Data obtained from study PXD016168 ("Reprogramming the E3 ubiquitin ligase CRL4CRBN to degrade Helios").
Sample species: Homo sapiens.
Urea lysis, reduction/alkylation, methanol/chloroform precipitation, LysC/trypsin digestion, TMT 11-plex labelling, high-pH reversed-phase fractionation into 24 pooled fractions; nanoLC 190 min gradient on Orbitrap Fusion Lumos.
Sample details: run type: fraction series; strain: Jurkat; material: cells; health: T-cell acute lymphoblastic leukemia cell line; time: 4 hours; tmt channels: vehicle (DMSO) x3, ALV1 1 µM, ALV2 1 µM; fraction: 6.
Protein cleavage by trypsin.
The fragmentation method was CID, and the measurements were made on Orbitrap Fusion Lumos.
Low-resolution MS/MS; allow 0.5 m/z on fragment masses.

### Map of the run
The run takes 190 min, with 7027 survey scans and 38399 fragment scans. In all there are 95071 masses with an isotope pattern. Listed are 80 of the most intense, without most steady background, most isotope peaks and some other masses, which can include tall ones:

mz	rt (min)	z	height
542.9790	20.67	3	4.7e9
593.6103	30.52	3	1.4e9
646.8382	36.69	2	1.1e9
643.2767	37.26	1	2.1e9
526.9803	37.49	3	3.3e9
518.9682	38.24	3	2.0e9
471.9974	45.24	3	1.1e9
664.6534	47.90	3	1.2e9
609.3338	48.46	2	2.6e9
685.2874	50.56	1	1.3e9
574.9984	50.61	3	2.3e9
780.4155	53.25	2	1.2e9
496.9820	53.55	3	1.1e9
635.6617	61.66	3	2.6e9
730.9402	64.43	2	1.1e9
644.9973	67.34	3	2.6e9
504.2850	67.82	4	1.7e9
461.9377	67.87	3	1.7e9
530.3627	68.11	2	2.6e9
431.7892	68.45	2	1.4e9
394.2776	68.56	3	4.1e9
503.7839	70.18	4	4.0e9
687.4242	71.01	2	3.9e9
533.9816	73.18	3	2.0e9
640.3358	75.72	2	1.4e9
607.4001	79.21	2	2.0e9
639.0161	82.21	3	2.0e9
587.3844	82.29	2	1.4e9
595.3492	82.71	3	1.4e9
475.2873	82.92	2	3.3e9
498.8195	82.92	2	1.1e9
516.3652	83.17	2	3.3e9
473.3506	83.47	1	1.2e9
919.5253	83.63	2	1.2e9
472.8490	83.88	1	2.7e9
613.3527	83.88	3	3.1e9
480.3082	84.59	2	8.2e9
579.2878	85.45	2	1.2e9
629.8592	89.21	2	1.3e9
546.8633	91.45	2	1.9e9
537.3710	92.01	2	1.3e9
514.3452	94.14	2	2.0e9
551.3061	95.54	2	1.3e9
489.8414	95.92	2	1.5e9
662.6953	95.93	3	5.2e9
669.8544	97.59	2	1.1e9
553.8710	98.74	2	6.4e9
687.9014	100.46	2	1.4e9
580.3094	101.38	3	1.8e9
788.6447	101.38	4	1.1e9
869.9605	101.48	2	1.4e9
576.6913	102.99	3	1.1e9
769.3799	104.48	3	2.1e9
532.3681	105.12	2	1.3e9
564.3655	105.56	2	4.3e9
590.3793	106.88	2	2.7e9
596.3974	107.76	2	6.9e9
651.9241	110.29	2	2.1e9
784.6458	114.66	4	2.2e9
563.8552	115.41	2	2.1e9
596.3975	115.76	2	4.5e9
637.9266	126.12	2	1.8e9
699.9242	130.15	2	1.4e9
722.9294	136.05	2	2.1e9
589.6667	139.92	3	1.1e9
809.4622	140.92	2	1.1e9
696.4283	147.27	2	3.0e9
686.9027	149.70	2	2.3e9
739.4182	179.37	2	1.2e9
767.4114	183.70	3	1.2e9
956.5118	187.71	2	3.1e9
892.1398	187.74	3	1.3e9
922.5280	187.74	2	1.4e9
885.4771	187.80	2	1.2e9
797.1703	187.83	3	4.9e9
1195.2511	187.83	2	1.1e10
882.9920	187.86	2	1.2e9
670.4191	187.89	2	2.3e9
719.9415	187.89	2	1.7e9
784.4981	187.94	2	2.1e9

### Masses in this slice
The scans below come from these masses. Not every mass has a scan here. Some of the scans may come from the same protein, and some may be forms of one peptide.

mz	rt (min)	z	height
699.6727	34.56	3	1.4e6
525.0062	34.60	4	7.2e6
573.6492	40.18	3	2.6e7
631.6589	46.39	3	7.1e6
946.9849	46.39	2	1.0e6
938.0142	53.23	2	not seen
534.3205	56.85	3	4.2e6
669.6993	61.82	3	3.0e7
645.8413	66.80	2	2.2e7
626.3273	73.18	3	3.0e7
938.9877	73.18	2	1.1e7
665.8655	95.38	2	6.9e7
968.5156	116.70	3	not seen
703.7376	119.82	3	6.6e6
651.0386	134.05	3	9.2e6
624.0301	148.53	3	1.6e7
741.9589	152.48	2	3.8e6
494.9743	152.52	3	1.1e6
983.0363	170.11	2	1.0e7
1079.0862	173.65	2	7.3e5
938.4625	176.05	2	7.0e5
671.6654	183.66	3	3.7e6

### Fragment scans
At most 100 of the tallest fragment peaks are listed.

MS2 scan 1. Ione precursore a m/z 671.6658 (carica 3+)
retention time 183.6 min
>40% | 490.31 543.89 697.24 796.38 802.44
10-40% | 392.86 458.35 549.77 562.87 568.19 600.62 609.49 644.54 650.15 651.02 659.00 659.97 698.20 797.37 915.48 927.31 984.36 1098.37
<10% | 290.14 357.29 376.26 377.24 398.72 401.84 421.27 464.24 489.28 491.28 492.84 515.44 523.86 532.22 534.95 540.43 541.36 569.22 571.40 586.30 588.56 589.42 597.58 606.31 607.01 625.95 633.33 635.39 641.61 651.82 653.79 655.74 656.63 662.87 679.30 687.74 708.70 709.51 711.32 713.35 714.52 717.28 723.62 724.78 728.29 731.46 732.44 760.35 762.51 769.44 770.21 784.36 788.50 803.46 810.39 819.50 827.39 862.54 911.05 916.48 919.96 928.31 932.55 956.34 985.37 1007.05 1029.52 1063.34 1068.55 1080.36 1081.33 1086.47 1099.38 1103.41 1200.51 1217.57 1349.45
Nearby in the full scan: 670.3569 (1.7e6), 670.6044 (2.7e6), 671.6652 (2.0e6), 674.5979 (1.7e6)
Peptide: [TMT6plex]-FIPGSALNGMVEM[Oxidation]MDR (confidence 80%); or [TMT6plex]-FIPGSALNGMVEMM[Oxidation]DR (confidence 15%)
Source protein: Isoleucine--tRNA ligase, mitochondrial (IARS2, Q9NSE4)
Assigned peaks for the first candidate: 543.89 = b9(2+) | 697.24 = y5 | 796.38 = y6 | 490.31 = b2 | 802.44 = b6 | 659.00 = b11(2+) | 609.49 = b10(2+) | 984.36 = y8 | 568.19 = y4 | 1098.37 = y9 | 458.35 = b7(2+) | 549.77 = y9(2+) | 915.48 = b7 | 797.37 = y6 M+1 | 927.31 = y7 | 698.20 = y5 M+1 | 401.84 = b6(2+) | 421.27 = y3 | 862.54 = b14(2+) | 803.46 = b6 M+1 | 290.14 = y2 | 491.28 = b2 M+1 | 713.35 = b5-18 | 731.46 = b5 | 606.31 = y10(2+) | 985.37 = y8 M+1 | 492.84 = y8(2+) | 1099.38 = y9 M+1 | 1029.52 = b8 | 1217.57 = b10 | 916.48 = b7 M+1 | 1068.55 = b9-18 | 928.31 = y7 M+1 | 732.44 = b5 M+1 | 569.22 = y4 M+1

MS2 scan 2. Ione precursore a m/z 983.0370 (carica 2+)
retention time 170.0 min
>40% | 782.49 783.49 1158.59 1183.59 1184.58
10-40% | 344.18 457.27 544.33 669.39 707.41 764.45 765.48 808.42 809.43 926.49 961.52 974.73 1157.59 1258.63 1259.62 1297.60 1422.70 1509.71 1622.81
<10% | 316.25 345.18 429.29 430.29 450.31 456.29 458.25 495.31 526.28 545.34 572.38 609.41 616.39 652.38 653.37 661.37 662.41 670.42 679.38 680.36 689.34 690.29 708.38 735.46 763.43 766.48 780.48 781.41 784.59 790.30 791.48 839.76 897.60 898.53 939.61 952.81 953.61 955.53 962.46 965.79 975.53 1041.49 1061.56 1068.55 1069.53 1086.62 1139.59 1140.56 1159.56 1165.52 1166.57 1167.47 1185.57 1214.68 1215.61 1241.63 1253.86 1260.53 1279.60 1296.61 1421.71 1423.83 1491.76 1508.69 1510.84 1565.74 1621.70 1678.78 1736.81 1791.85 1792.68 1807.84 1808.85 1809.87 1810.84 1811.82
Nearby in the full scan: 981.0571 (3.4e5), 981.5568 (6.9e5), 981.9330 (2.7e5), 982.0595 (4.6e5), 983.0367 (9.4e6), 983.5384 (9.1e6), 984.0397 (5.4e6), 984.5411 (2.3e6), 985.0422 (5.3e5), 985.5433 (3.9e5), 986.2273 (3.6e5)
Peptide: [TMT6plex]-NISYTPYDLPGNLLR (confidence 99%)
Source protein: Leucine-rich repeat-containing protein 58 (LRRC58, Q96CX6)
Assigned peaks: 782.49 = y7 | 1183.59 = b8 | 808.42 = b5 | 1157.59 = y10 | 669.39 = y6 | 707.41 = b4 | 1422.70 = a11 | 544.33 = b3 | 457.27 = b2 | 764.45 = y7-18 | 344.18 = b1 | 1258.63 = y11 | 1296.61 = b9 | 1508.69 = y13 | 670.42 = y6 M+1 | 708.38 = b4 M+1 | 1166.57 = b8-17 | 429.29 = a2 | 689.34 = b4-18 | 679.38 = a4 | 545.34 = b3 M+1 | 458.25 = b2 M+1 | 780.48 = a5 | 1421.71 = y12 | 1140.56 = y10-17 | 791.48 = b5-17 | 572.38 = y5 | 1167.47 = b8-17 M+1 | 652.38 = y6-17 | 790.30 = b5-18 | 1068.55 = b7 | 526.28 = b3-18 | 897.60 = y8 | 1241.63 = y11-17 | 1069.53 = b7 M+1 | 1165.52 = b8-18

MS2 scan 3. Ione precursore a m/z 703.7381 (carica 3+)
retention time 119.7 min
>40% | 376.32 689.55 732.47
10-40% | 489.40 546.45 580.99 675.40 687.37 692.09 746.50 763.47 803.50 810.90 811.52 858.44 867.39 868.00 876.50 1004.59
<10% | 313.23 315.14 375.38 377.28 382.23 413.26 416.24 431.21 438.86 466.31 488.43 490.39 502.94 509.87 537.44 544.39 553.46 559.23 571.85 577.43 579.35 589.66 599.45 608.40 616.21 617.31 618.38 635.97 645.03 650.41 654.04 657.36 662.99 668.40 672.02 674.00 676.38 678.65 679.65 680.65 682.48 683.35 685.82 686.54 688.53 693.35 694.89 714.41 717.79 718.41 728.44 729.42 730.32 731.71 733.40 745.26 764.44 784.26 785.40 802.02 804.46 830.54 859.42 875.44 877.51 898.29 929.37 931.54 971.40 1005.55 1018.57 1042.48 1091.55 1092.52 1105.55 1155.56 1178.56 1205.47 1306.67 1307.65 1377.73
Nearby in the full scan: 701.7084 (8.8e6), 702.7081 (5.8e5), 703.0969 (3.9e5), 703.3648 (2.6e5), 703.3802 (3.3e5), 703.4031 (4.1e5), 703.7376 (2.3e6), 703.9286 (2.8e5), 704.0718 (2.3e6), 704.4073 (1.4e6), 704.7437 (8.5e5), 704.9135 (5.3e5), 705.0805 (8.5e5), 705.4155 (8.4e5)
Peptide: [TMT6plex]-SVYLAIQSSQAGGELK[TMT6plex] (confidence 99%)
Source protein: Host cell factor 1 (HCFC1, P51610)
Assigned peaks: 689.55 = b11(2+) | 376.32 = y1 | 732.47 = y5 | 489.40 = y2 | 867.39 = b15(2+) | 810.90 = b14(2+) | 876.50 = b6 | 803.50 = y6 | 675.40 = y4 | 1004.59 = b7 | 763.47 = b5 | 546.45 = b8(2+) | 858.44 = b15-18(2+) or b6-18 | 580.99 = b9-18(2+) | 746.50 = b13(2+) | 618.38 = y3 | 654.04 = b10(2+) | 877.51 = b6 M+1 | 733.40 = y5 M+1 | 617.31 = y10(2+) | 1091.55 = b8 | 377.28 = y1 M+1 | 490.39 = y2 M+1 | 1005.55 = b7 M+1 | 579.35 = b3 | 1306.67 = b10 | 714.41 = y5-18 | 931.54 = y7 | 676.38 = y4 M+1 | 674.00 = y11(2+) | 764.44 = b5 M+1 | 416.24 = b2 | 804.46 = y6 M+1 | 553.46 = y9(2+) | 509.87 = y8(2+) | 1018.57 = y8 | 1377.73 = b11 | 466.31 = y7(2+) | 1307.65 = b10 M+1 | 1092.52 = b8 M+1

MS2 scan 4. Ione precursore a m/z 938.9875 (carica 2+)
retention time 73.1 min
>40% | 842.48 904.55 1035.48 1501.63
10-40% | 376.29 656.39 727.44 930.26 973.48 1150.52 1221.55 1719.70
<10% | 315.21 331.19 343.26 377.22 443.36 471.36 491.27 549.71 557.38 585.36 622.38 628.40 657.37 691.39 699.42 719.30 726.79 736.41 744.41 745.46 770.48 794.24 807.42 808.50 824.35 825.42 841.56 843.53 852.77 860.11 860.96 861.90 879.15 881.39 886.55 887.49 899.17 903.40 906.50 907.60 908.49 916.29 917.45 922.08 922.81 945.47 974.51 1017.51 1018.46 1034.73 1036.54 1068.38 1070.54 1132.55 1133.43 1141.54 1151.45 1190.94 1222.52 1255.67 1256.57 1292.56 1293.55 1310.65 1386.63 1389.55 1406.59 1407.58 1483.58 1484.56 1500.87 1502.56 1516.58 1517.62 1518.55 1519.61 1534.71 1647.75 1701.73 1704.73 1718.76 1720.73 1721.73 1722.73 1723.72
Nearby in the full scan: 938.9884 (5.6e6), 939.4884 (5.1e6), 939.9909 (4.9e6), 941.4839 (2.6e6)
Peptide: [TMT6plex]-LQNAADMPANMDK[TMT6plex] (confidence 99%)
Source protein: Cytosolic purine 5'-nucleotidase (NT5C2, P49902)
Assigned peaks: 842.48 = b6 | 1035.48 = y7 | 904.55 = y6 | 1501.63 = b12 | 973.48 = b7 | 376.29 = y1 | 930.26 = precursor-18(2+) | 1221.55 = y9 | 656.39 = b4 | 1150.52 = y8 | 727.44 = b5 | 1406.59 = y11 | 1292.56 = y10 | 585.36 = b3 | 471.36 = b2 | 1502.56 = b12 M+1 | 1517.62 = y12-17 | 1534.71 = y12 | 736.41 = y4 | 343.26 = b1 | 843.53 = b6 M+1 | 1036.54 = y7 M+1 | 622.38 = y3 | 628.40 = a4 | 807.42 = y5 | 1141.54 = b9 | 1386.63 = b11 | 1255.67 = b10 | 1017.51 = y7-18 | 491.27 = y2 | 825.42 = b6-17 | 886.55 = y6-18 | 1132.55 = y8-18 | 945.47 = a7 | 974.51 = b7 M+1 | 808.50 = y5 M+1 | 1222.52 = y9 M+1 | 1293.55 = y10 M+1 | 1133.43 = y8-18 M+1 | 1151.45 = y8 M+1 | 1256.57 = b10 M+1 | 1518.55 = y12-17 M+1 | 1407.58 = y11 M+1 | 377.22 = y1 M+1 | 657.37 = b4 M+1

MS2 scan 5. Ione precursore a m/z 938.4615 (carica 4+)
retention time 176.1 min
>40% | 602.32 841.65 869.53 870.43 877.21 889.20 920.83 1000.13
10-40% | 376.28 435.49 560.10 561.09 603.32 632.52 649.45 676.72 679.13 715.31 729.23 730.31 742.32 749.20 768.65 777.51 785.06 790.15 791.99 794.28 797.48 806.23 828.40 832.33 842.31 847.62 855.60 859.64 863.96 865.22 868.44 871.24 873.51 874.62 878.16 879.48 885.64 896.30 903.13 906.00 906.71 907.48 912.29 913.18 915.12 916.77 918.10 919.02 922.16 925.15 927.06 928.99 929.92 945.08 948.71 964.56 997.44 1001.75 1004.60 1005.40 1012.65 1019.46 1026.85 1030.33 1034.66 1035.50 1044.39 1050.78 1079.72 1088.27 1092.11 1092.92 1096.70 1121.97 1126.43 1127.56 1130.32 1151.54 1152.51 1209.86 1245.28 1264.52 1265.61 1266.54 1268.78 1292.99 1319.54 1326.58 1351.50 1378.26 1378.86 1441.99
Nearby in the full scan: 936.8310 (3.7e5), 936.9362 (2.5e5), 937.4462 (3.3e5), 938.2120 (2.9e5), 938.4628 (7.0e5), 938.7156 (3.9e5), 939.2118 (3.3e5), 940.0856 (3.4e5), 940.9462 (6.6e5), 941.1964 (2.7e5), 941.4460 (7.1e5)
Peptide: [TMT6plex]-AM[Oxidation]DDPASAFISDSGAAAAQC[Carbamidomethyl]PMATAVQPGLPEK[TMT6plex] selected as M+1 (confidence 75%); or [TMT6plex]-AM[Oxidation]DDPASAFISDSGAAAAQ[Deamidated]C[Carbamidomethyl]PMATAVQPGLPEK[TMT6plex] (confidence 15%)
Source protein: Rho GTPase-activating protein 32 (ARHGAP32, A7KAX9)
Assigned peaks for the first candidate: 869.53 = y6 | 602.32 = y3 | 877.21 = b16(2+) | 841.65 = b15(2+) | 870.43 = y6 M+1 | 603.32 = y3 M+1 | 1264.52 = b10 | 1265.61 = b10 M+1 | 912.29 = b17(2+) | 1351.50 = b11 | 1092.11 = b20(2+) | 376.28 = y1 | 1096.70 = y8 | 1268.78 = y10 | 715.31 = y4 | 997.44 = y7 | 1151.54 = b9

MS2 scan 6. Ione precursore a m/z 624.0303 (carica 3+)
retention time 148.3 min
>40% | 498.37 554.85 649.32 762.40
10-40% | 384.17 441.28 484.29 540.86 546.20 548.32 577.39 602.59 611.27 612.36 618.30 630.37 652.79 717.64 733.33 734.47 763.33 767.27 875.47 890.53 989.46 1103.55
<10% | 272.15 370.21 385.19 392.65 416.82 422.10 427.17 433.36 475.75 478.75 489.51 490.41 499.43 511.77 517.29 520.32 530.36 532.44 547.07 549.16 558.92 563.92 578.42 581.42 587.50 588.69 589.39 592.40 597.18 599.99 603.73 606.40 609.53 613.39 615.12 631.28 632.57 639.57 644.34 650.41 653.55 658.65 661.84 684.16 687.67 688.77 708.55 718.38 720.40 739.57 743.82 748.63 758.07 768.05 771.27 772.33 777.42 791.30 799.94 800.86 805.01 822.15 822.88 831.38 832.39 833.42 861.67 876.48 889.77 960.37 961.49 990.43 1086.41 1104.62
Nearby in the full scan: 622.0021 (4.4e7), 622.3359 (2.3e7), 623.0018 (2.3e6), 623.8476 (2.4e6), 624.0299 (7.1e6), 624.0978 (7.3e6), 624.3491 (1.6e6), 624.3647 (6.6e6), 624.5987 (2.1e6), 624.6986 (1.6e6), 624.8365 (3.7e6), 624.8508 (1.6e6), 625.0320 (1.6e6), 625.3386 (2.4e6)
Peptide: [TMT6plex]-SLSLHNNLLTYLPR (confidence 99%)
Source protein: Leucine-rich repeat-containing protein 58 (LRRC58, Q96CX6)
Assigned peaks: 554.85 = b8(2+) | 498.37 = b7(2+) | 762.40 = y6 | 649.32 = y5 | 612.36 = b4-18 | 767.27 = b5 | 441.28 = b6(2+) | 630.37 = b4 | 734.47 = b11-18(2+) | 618.30 = precursor-18(3+) | 548.32 = y4 | 611.27 = b9(2+) | 384.17 = b5(2+) | 989.46 = y8 | 652.79 = b10-18(2+) | 1103.55 = y9 | 875.47 = y7 | 763.33 = y6 M+1 | 517.29 = b3 | 650.41 = y5 M+1 | 272.15 = y2 | 661.84 = b10(2+) | 1104.62 = y9 M+1 | 799.94 = b12(2+) | 876.48 = y7 M+1 | 990.43 = y8 M+1 | 613.39 = b4-18 M+1 | 549.16 = y4 M+1 | 777.42 = y13(2+)

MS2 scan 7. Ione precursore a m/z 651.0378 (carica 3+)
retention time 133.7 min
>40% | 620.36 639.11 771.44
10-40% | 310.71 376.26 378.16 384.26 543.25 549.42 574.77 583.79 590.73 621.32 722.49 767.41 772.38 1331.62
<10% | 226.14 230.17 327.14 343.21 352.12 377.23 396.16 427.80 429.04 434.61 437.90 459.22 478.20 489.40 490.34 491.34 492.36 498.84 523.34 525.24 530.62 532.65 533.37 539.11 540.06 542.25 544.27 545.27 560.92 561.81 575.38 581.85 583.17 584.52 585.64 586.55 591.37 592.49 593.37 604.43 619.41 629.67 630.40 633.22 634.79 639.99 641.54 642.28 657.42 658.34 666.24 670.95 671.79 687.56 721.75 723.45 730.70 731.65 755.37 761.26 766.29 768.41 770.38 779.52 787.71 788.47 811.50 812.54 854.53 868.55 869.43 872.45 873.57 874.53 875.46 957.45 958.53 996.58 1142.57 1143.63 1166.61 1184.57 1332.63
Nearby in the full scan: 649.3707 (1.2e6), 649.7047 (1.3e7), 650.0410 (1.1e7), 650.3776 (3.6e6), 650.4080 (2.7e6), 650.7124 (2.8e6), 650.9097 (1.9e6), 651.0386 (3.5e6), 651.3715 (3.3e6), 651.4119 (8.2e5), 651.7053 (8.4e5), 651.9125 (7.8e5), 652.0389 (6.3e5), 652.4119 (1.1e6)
Peptide: [TMT6plex]-DTVLLPQTSFPM[Oxidation]K[TMT6plex] (confidence 99%)
Source protein: Isoleucine--tRNA ligase, mitochondrial (IARS2, Q9NSE4)
Assigned peaks: 620.36 = y3 | 771.44 = b5 | 310.71 = y3(2+) | 590.73 = y8(2+) | 583.79 = b9-18(2+) | 549.42 = b8(2+) | 376.26 = y1 | 621.32 = y3 M+1 | 1331.62 = b10 | 767.41 = y4 | 772.38 = b5 M+1 | 384.26 = y4(2+) | 377.23 = y1 M+1 | 542.25 = y7(2+) | 1184.57 = b9 | 1332.63 = b10 M+1 | 854.53 = y5 | 523.34 = y2 | 1166.61 = b9-18 | 996.58 = b7 | 545.27 = b3 | 868.55 = b6 | 478.20 = y6(2+) | 768.41 = y4 M+1

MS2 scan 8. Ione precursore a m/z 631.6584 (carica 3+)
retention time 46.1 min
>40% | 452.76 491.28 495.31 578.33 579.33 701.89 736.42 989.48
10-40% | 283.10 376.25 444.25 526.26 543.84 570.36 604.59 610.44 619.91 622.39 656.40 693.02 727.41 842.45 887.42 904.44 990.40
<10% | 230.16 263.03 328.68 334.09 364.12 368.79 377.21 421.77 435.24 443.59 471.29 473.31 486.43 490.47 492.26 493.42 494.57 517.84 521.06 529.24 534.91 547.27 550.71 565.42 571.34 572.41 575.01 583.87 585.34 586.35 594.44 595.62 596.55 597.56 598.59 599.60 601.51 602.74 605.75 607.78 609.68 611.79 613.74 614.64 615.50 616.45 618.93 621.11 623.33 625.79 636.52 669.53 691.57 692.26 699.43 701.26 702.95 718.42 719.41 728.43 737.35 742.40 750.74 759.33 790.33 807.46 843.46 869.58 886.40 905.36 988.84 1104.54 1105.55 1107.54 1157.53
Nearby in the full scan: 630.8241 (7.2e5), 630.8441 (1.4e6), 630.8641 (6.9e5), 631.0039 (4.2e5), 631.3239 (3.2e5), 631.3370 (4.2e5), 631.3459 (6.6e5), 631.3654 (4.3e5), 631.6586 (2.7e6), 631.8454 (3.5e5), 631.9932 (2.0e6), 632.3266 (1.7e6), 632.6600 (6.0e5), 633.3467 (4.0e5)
Relative to scan 4, this peptide measures about 15.99 Da heavier. Shared peaks include that scan's b5, b6, y1, y2, y3, y4, y5 and y6. Shifted by that mass: that scan's b7 to 989.48, b9 to 1157.53.
Peptide: [TMT6plex]-LQNAADM[Oxidation]PANMDK[TMT6plex] (confidence 99%)
Source protein: Cytosolic purine 5'-nucleotidase (NT5C2, P49902)
Assigned peaks: 701.89 = b11(2+) | 989.48 = b7 | 452.76 = y6(2+) | 491.28 = y2 | 495.31 = b7(2+) | 736.42 = y4 | 579.33 = b9(2+) | 622.39 = y3 | 904.44 = y6 | 610.44 = y9-18(2+) | 376.25 = y1 | 693.02 = b11-18(2+) | 543.84 = b8(2+) | 842.45 = b6 | 727.41 = b5 | 990.40 = b7 M+1 | 570.36 = b9-18(2+) | 656.40 = b4 | 887.42 = y6-17 | 526.26 = y7(2+) | 486.43 = b7-18(2+) | 421.77 = b6(2+) | 583.87 = y8(2+) | 905.36 = y6 M+1 | 492.26 = y2 M+1 | 737.35 = y4 M+1 | 623.33 = y3 M+1 | 585.34 = b3 | 807.46 = y5 | 843.46 = b6 M+1 | 377.21 = y1 M+1 | 471.29 = b2 | 473.31 = y2-18 | 1157.53 = b9 | 728.43 = b5 M+1 | 586.35 = b3 M+1

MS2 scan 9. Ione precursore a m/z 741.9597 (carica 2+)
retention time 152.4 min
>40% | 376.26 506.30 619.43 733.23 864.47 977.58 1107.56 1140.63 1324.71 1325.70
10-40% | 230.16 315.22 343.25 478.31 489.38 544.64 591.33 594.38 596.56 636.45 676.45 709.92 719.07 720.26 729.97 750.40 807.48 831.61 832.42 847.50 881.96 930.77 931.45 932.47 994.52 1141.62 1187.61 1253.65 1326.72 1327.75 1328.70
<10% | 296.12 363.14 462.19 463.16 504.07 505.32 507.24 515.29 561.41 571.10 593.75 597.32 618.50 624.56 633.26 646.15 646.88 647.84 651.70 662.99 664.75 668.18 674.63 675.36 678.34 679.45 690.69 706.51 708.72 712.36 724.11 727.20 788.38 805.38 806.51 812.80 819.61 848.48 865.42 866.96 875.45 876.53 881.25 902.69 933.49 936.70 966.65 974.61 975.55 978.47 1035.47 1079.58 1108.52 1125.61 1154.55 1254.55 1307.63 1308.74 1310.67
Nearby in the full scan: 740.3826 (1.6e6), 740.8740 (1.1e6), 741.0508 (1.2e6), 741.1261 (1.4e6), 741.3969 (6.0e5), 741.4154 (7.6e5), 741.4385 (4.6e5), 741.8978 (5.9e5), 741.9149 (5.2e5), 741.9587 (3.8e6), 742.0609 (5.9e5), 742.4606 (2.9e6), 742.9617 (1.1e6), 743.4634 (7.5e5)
Peptide: [TMT6plex]-LYLGGNFIK[TMT6plex] (confidence 99%)
Source protein: Leucine-rich repeat-containing protein 58 (LRRC58, Q96CX6)
Assigned peaks: 864.47 = y6 | 1140.63 = y8 | 733.23 = precursor-18(2+) | 506.30 = b2 | 977.58 = y7 | 619.43 = b3 | 376.26 = y1 | 1107.56 = b8 | 994.52 = b7 | 343.25 = b1 | 676.45 = b4 | 807.48 = y5 | 489.38 = y2 | 636.45 = y3 | 847.50 = b6 | 315.22 = a1 | 478.31 = a2 | 1141.62 = y8 M+1 | 591.33 = a3 | 750.40 = y4 | 865.42 = y6 M+1 | 1108.52 = b8 M+1 | 848.48 = b6 M+1 | 978.47 = y7 M+1 | 507.24 = b2 M+1 | 618.50 = y3-18

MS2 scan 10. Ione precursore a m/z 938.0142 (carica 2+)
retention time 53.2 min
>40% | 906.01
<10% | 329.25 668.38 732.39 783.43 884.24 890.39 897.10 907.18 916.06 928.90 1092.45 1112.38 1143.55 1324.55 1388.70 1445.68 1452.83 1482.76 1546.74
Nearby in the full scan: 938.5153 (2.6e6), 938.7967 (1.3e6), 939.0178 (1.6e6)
Peptide: [TMT6plex]-VTGPQATTGTPLVTM[Oxidation]R (confidence 90%)
Source protein: Host cell factor 1 (HCFC1, P51610)
Assigned peaks: 1546.74 = y15 | 1143.55 = b10 | 890.39 = y8 | 1452.83 = b13 | 1445.68 = y14 | 1388.70 = y13 | 732.39 = y6 | 783.43 = b6 | 329.25 = b1

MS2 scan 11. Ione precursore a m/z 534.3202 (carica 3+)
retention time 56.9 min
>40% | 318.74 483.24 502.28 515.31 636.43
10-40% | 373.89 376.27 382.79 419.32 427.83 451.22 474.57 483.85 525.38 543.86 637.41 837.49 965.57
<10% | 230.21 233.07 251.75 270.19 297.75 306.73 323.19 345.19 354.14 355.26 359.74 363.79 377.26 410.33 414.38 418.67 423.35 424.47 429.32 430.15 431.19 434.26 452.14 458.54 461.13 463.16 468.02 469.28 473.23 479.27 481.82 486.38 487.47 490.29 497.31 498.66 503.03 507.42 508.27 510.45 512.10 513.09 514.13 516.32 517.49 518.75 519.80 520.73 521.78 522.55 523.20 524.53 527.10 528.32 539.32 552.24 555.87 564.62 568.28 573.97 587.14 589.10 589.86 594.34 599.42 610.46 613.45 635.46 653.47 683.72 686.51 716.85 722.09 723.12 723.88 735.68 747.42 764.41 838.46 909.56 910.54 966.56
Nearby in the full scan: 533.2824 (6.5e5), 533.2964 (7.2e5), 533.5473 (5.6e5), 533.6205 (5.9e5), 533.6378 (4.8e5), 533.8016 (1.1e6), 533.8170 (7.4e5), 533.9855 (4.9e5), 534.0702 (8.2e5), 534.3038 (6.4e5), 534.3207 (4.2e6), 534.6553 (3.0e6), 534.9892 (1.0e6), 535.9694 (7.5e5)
Peptide: [TMT6plex]-AITPPQQPYK[TMT6plex] (confidence 99%)
Source protein: Cyclin-dependent kinase 12 (CDK12, Q9NYV4)
Assigned peaks: 636.43 = y3 | 483.24 = b7(2+) | 318.74 = y3(2+) | 515.31 = b3 | 419.32 = b6(2+) | 965.57 = b7 | 837.49 = b6 | 382.79 = y4(2+) | 376.27 = y1 | 637.41 = y3 M+1 | 543.86 = y7(2+) | 764.41 = y4 | 516.32 = b3 M+1 | 539.32 = y2 | 966.56 = b7 M+1 | 414.38 = b2 | 497.31 = b3-18 | 838.46 = b6 M+1 | 747.42 = y4-17 | 377.26 = y1 M+1

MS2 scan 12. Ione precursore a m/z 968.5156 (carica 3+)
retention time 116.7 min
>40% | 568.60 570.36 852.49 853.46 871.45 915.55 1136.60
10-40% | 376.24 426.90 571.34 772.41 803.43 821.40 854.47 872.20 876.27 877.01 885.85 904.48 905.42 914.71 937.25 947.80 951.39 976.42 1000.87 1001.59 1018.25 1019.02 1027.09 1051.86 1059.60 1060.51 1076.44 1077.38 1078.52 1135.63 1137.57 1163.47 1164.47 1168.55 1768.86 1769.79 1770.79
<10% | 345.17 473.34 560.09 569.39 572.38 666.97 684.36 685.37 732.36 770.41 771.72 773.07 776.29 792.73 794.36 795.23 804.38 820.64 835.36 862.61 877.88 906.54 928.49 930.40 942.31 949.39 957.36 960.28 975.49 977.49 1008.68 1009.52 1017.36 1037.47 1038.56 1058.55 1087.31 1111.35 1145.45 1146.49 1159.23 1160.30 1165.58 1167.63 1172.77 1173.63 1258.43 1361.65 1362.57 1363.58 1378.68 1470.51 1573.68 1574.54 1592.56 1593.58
Peptide: YDIPATAATATSPTPNPVPSVPANPPK[TMT6plex] (confidence 99%)
Source protein: Host cell factor 1 (HCFC1, P51610)
Assigned peaks: 852.49 = y6 | 871.45 = y15(2+) | 568.60 = y9(2+) | 570.36 = y3 | 1135.63 = y9 | 426.90 = y6(2+) | 914.71 = y16(2+) | 1076.44 = b11 | 1163.47 = b12 | 571.34 = y3 M+1 | 376.24 = y1 | 1000.87 = y18(2+) | 772.41 = y13(2+) | 1768.86 = b18 | 904.48 = b9 | 803.43 = b8 | 473.34 = y2 | 975.49 = b10 | 1361.65 = b14 | 1167.63 = b24(2+) | 684.36 = y4 | 1145.45 = b12-18 | 804.38 = b8 M+1 | 732.36 = b7 | 1058.55 = b11-18 | 1038.56 = y8 | 957.36 = b10-18 | 1172.77 = y22(2+) | 1362.57 = b14 M+1

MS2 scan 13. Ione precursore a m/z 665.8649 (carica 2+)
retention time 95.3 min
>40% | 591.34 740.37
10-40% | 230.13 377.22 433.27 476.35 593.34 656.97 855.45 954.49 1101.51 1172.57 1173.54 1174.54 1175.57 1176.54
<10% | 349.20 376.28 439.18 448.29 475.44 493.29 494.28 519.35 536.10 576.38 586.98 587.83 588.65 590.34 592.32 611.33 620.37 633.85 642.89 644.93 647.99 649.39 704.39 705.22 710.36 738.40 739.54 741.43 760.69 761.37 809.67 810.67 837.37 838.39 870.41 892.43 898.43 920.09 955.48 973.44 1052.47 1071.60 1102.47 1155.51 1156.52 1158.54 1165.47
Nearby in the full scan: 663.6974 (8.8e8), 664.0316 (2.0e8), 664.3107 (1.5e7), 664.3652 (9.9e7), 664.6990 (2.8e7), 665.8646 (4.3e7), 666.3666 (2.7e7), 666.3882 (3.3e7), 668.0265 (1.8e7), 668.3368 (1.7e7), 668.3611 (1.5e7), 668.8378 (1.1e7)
Peptide: [TMT6plex]-FVDFC[Carbamidomethyl]GK[TMT6plex] (confidence 99%)
Source protein: Leucine-rich repeat-containing protein 58 (LRRC58, Q96CX6)
Assigned peaks: 591.34 = b3 | 740.37 = y4 | 855.45 = y5 | 954.49 = y6 | 377.22 = b1 | 593.34 = y3 | 476.35 = b2 | 433.27 = y2 | 656.97 = precursor-18(2+) | 738.40 = b4 | 349.20 = a1 | 898.43 = b5 | 376.28 = y1 | 955.48 = b6 | 448.29 = a2 | 741.43 = y4 M+1 | 739.54 = b4 M+1 | 592.32 = b3 M+1 | 838.39 = y5-17

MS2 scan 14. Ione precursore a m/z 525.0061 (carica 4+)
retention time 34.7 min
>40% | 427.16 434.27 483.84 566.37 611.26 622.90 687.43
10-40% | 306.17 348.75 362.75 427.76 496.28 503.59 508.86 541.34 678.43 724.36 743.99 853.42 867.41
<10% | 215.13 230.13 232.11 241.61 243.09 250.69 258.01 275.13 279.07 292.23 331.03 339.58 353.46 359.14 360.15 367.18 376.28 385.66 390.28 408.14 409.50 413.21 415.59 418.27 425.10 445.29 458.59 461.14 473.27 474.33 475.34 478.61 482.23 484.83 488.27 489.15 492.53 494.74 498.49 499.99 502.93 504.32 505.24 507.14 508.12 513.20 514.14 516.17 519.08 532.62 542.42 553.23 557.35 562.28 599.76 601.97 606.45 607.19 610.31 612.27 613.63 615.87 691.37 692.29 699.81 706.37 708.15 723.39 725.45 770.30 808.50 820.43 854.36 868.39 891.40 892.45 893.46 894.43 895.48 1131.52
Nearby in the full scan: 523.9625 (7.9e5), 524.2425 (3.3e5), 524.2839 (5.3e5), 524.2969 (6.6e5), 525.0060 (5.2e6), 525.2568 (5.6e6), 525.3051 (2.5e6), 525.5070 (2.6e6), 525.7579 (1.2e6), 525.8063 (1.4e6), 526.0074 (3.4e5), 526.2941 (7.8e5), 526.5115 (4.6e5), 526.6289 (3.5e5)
Peptide: [TMT6plex]-HDEIEYDVPC[Carbamidomethyl]HLQGR (confidence 99%)
Source protein: Headcase protein homolog (HECA, Q9UBI9)
Assigned peaks: 622.90 = y10(2+) | 434.27 = y7(2+) | 687.43 = y11(2+) | 483.84 = y8(2+) | 566.37 = b7(2+) | 427.16 = b5(2+) | 611.26 = b3 | 362.75 = b4(2+) | 306.17 = b3(2+) | 541.34 = y9(2+) | 743.99 = y12(2+) | 678.43 = y11-18(2+) | 508.86 = b6(2+) | 724.36 = b4 | 867.41 = y7 | 853.42 = b5 | 496.28 = y12(3+) | 415.59 = y10(3+) | 482.23 = b2 | 610.31 = y5 | 367.18 = b1 | 612.27 = b3 M+1 | 473.27 = y4 | 615.87 = b8(2+) | 241.61 = b2(2+) | 725.45 = b4 M+1 | 360.15 = y3 | 868.39 = y7 M+1 | 854.36 = b5 M+1 | 385.66 = y6(2+) | 770.30 = y6 | 474.33 = y4 M+1 | 1131.52 = b7

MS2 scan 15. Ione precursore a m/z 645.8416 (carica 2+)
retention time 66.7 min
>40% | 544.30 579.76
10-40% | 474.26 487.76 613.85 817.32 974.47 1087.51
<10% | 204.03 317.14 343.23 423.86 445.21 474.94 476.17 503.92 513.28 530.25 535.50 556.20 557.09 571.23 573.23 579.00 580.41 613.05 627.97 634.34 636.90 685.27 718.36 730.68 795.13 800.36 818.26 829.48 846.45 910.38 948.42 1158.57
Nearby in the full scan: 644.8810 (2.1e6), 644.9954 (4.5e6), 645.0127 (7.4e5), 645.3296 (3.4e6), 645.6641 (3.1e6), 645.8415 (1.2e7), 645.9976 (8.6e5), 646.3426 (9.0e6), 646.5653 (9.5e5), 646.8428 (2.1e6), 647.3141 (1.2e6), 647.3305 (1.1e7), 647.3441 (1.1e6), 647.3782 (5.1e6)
Peptide: [TMT6plex]-LMPM[Oxidation]QQIAN (confidence 99%)
Source protein: Succinyl-CoA:3-ketoacid coenzyme A transferase 1, mitochondrial (OXCT1, P55809)
Assigned peaks: 474.26 = b2 | 817.32 = y7 | 1087.51 = b7 | 974.47 = b6 | 636.90 = precursor-18(2+) | 718.36 = b4 | 846.45 = b5 | 948.42 = y8 | 204.03 = y2 | 343.23 = b1 | 571.23 = b3 | 1158.57 = b8 | 317.14 = y3 | 818.26 = y7 M+1

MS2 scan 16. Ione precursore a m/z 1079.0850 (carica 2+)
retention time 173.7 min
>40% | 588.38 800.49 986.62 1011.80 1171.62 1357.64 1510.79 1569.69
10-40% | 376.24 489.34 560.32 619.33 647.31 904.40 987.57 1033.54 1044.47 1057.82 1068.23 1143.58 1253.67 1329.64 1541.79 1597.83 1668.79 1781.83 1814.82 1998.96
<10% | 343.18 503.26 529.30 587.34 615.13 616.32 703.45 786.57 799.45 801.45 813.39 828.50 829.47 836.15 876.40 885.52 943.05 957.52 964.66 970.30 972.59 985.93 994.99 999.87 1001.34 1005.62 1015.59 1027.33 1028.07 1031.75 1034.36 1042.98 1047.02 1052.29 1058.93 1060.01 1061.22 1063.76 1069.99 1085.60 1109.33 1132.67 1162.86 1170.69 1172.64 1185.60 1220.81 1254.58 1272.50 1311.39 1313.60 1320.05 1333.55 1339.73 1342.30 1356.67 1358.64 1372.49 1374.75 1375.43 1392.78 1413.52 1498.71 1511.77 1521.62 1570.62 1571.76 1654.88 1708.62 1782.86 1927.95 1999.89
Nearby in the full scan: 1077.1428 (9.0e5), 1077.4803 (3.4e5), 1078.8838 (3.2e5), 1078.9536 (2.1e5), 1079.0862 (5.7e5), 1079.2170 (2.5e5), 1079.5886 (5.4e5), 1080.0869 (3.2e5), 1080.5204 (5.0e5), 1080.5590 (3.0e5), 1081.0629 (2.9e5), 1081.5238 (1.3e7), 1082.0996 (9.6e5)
Peptide: [TMT6plex]-LC[Carbamidomethyl]GSPC[Carbamidomethyl]PAVWPDVIK[TMT6plex] (confidence 60%); or [TMT6plex]-IC[Carbamidomethyl]GSPC[Carbamidomethyl]PAVWPDVIK[TMT6plex] (confidence 40%)
Source protein: Cyclin-dependent kinase 12 (CDK12, Q9NYV4) (or a close relative)
Assigned peaks for the first candidate: 1171.62 = b9 | 800.49 = y5 | 986.62 = y6 | 1357.64 = b10 | 1510.79 = y11 | 588.38 = y3 | 1569.69 = b12 | 647.31 = b4 | 1253.67 = y9 | 904.40 = b6 | 1329.64 = a10 | 1781.83 = b14 | 376.24 = y1 | 1814.82 = y14 | 1044.47 = a8 | 619.33 = a4 | 1597.83 = y12 | 987.57 = y6 M+1 | 1143.58 = a9 | 1668.79 = b13 | 560.32 = b3 | 489.34 = y2 | 876.40 = a6 | 1358.64 = b10 M+1 | 503.26 = b2 | 703.45 = y4 | 1654.88 = y13 | 801.45 = y5 M+1 | 1254.58 = y9 M+1 | 343.18 = b1 | 1570.62 = b12 M+1 | 1001.34 = b7 | 1172.64 = b9 M+1 | 1085.60 = y7 | 1339.73 = b10-18 | 1782.86 = b14 M+1 | 1511.77 = y11 M+1 | 799.45 = y12(2+)

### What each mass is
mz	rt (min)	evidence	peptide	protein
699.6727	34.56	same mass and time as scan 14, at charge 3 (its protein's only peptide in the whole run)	[TMT6plex]-HDEIEYDVPC[Carbamidomethyl]HLQGR	HECA (rests on one peptide)
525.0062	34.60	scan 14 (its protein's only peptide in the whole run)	[TMT6plex]-HDEIEYDVPC[Carbamidomethyl]HLQGR	HECA (rests on one peptide)
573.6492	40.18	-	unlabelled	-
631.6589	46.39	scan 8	[TMT6plex]-LQNAADM[Oxidation]PANMDK[TMT6plex]	NT5C2
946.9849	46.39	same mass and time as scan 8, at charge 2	[TMT6plex]-LQNAADM[Oxidation]PANMDK[TMT6plex]	NT5C2
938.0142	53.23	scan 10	[TMT6plex]-VTGPQATTGTPLVTM[Oxidation]R	HCFC1
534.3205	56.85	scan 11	[TMT6plex]-AITPPQQPYK[TMT6plex]	CDK12
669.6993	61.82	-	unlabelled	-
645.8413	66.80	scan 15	[TMT6plex]-LMPM[Oxidation]QQIAN	OXCT1
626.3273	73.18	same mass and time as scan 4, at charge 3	[TMT6plex]-LQNAADMPANMDK[TMT6plex]	NT5C2
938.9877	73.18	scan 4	[TMT6plex]-LQNAADMPANMDK[TMT6plex]	NT5C2
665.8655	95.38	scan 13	[TMT6plex]-FVDFC[Carbamidomethyl]GK[TMT6plex]	LRRC58
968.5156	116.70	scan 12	YDIPATAATATSPTPNPVPSVPANPPK[TMT6plex]	HCFC1
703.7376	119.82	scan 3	[TMT6plex]-SVYLAIQSSQAGGELK[TMT6plex]	HCFC1
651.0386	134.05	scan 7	[TMT6plex]-DTVLLPQTSFPM[Oxidation]K[TMT6plex]	IARS2
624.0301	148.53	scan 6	[TMT6plex]-SLSLHNNLLTYLPR	LRRC58
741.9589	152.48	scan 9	[TMT6plex]-LYLGGNFIK[TMT6plex]	LRRC58
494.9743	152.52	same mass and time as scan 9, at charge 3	[TMT6plex]-LYLGGNFIK[TMT6plex]	LRRC58
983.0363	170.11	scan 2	[TMT6plex]-NISYTPYDLPGNLLR	LRRC58
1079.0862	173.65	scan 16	[TMT6plex]-LC[Carbamidomethyl]GSPC[Carbamidomethyl]PAVWPDVIK[TMT6plex] (I or L uncertain)	CDK12 (or a close relative)
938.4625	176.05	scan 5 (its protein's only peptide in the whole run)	[TMT6plex]-AM[Oxidation]DDPASAFISDSGAAAAQC[Carbamidomethyl]PMATAVQPGLPEK[TMT6plex] selected as M+1 (uncertain)	ARHGAP32 (rests on one peptide)
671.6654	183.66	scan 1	[TMT6plex]-FIPGSALNGMVEM[Oxidation]MDR (site uncertain)	IARS2

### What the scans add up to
- Scans 1 and 7: 2 peptides of Isoleucine--tRNA ligase, mitochondrial (IARS2, Q9NSE4). These scans cover residues 62-74 and 501-516 of its 1012 residues.
- Scans 2, 6, 9 and 13: 4 peptides of Leucine-rich repeat-containing protein 58 (LRRC58, Q96CX6). These scans cover residues 171-179, 216-229, 274-288 and 315-321 of its 371 residues.
- Scans 3, 10 and 12: 3 peptides of Host cell factor 1 (HCFC1, P51610). These scans cover residues 400-426, 489-504 and 1924-1939 of its 2035 residues.
- Scans 11 and 16: 2 peptides of Cyclin-dependent kinase 12 (CDK12, Q9NYV4). These scans cover residues 690-699 and 951-965 of its 1490 residues. 1 of the peptides could also come from a close relative.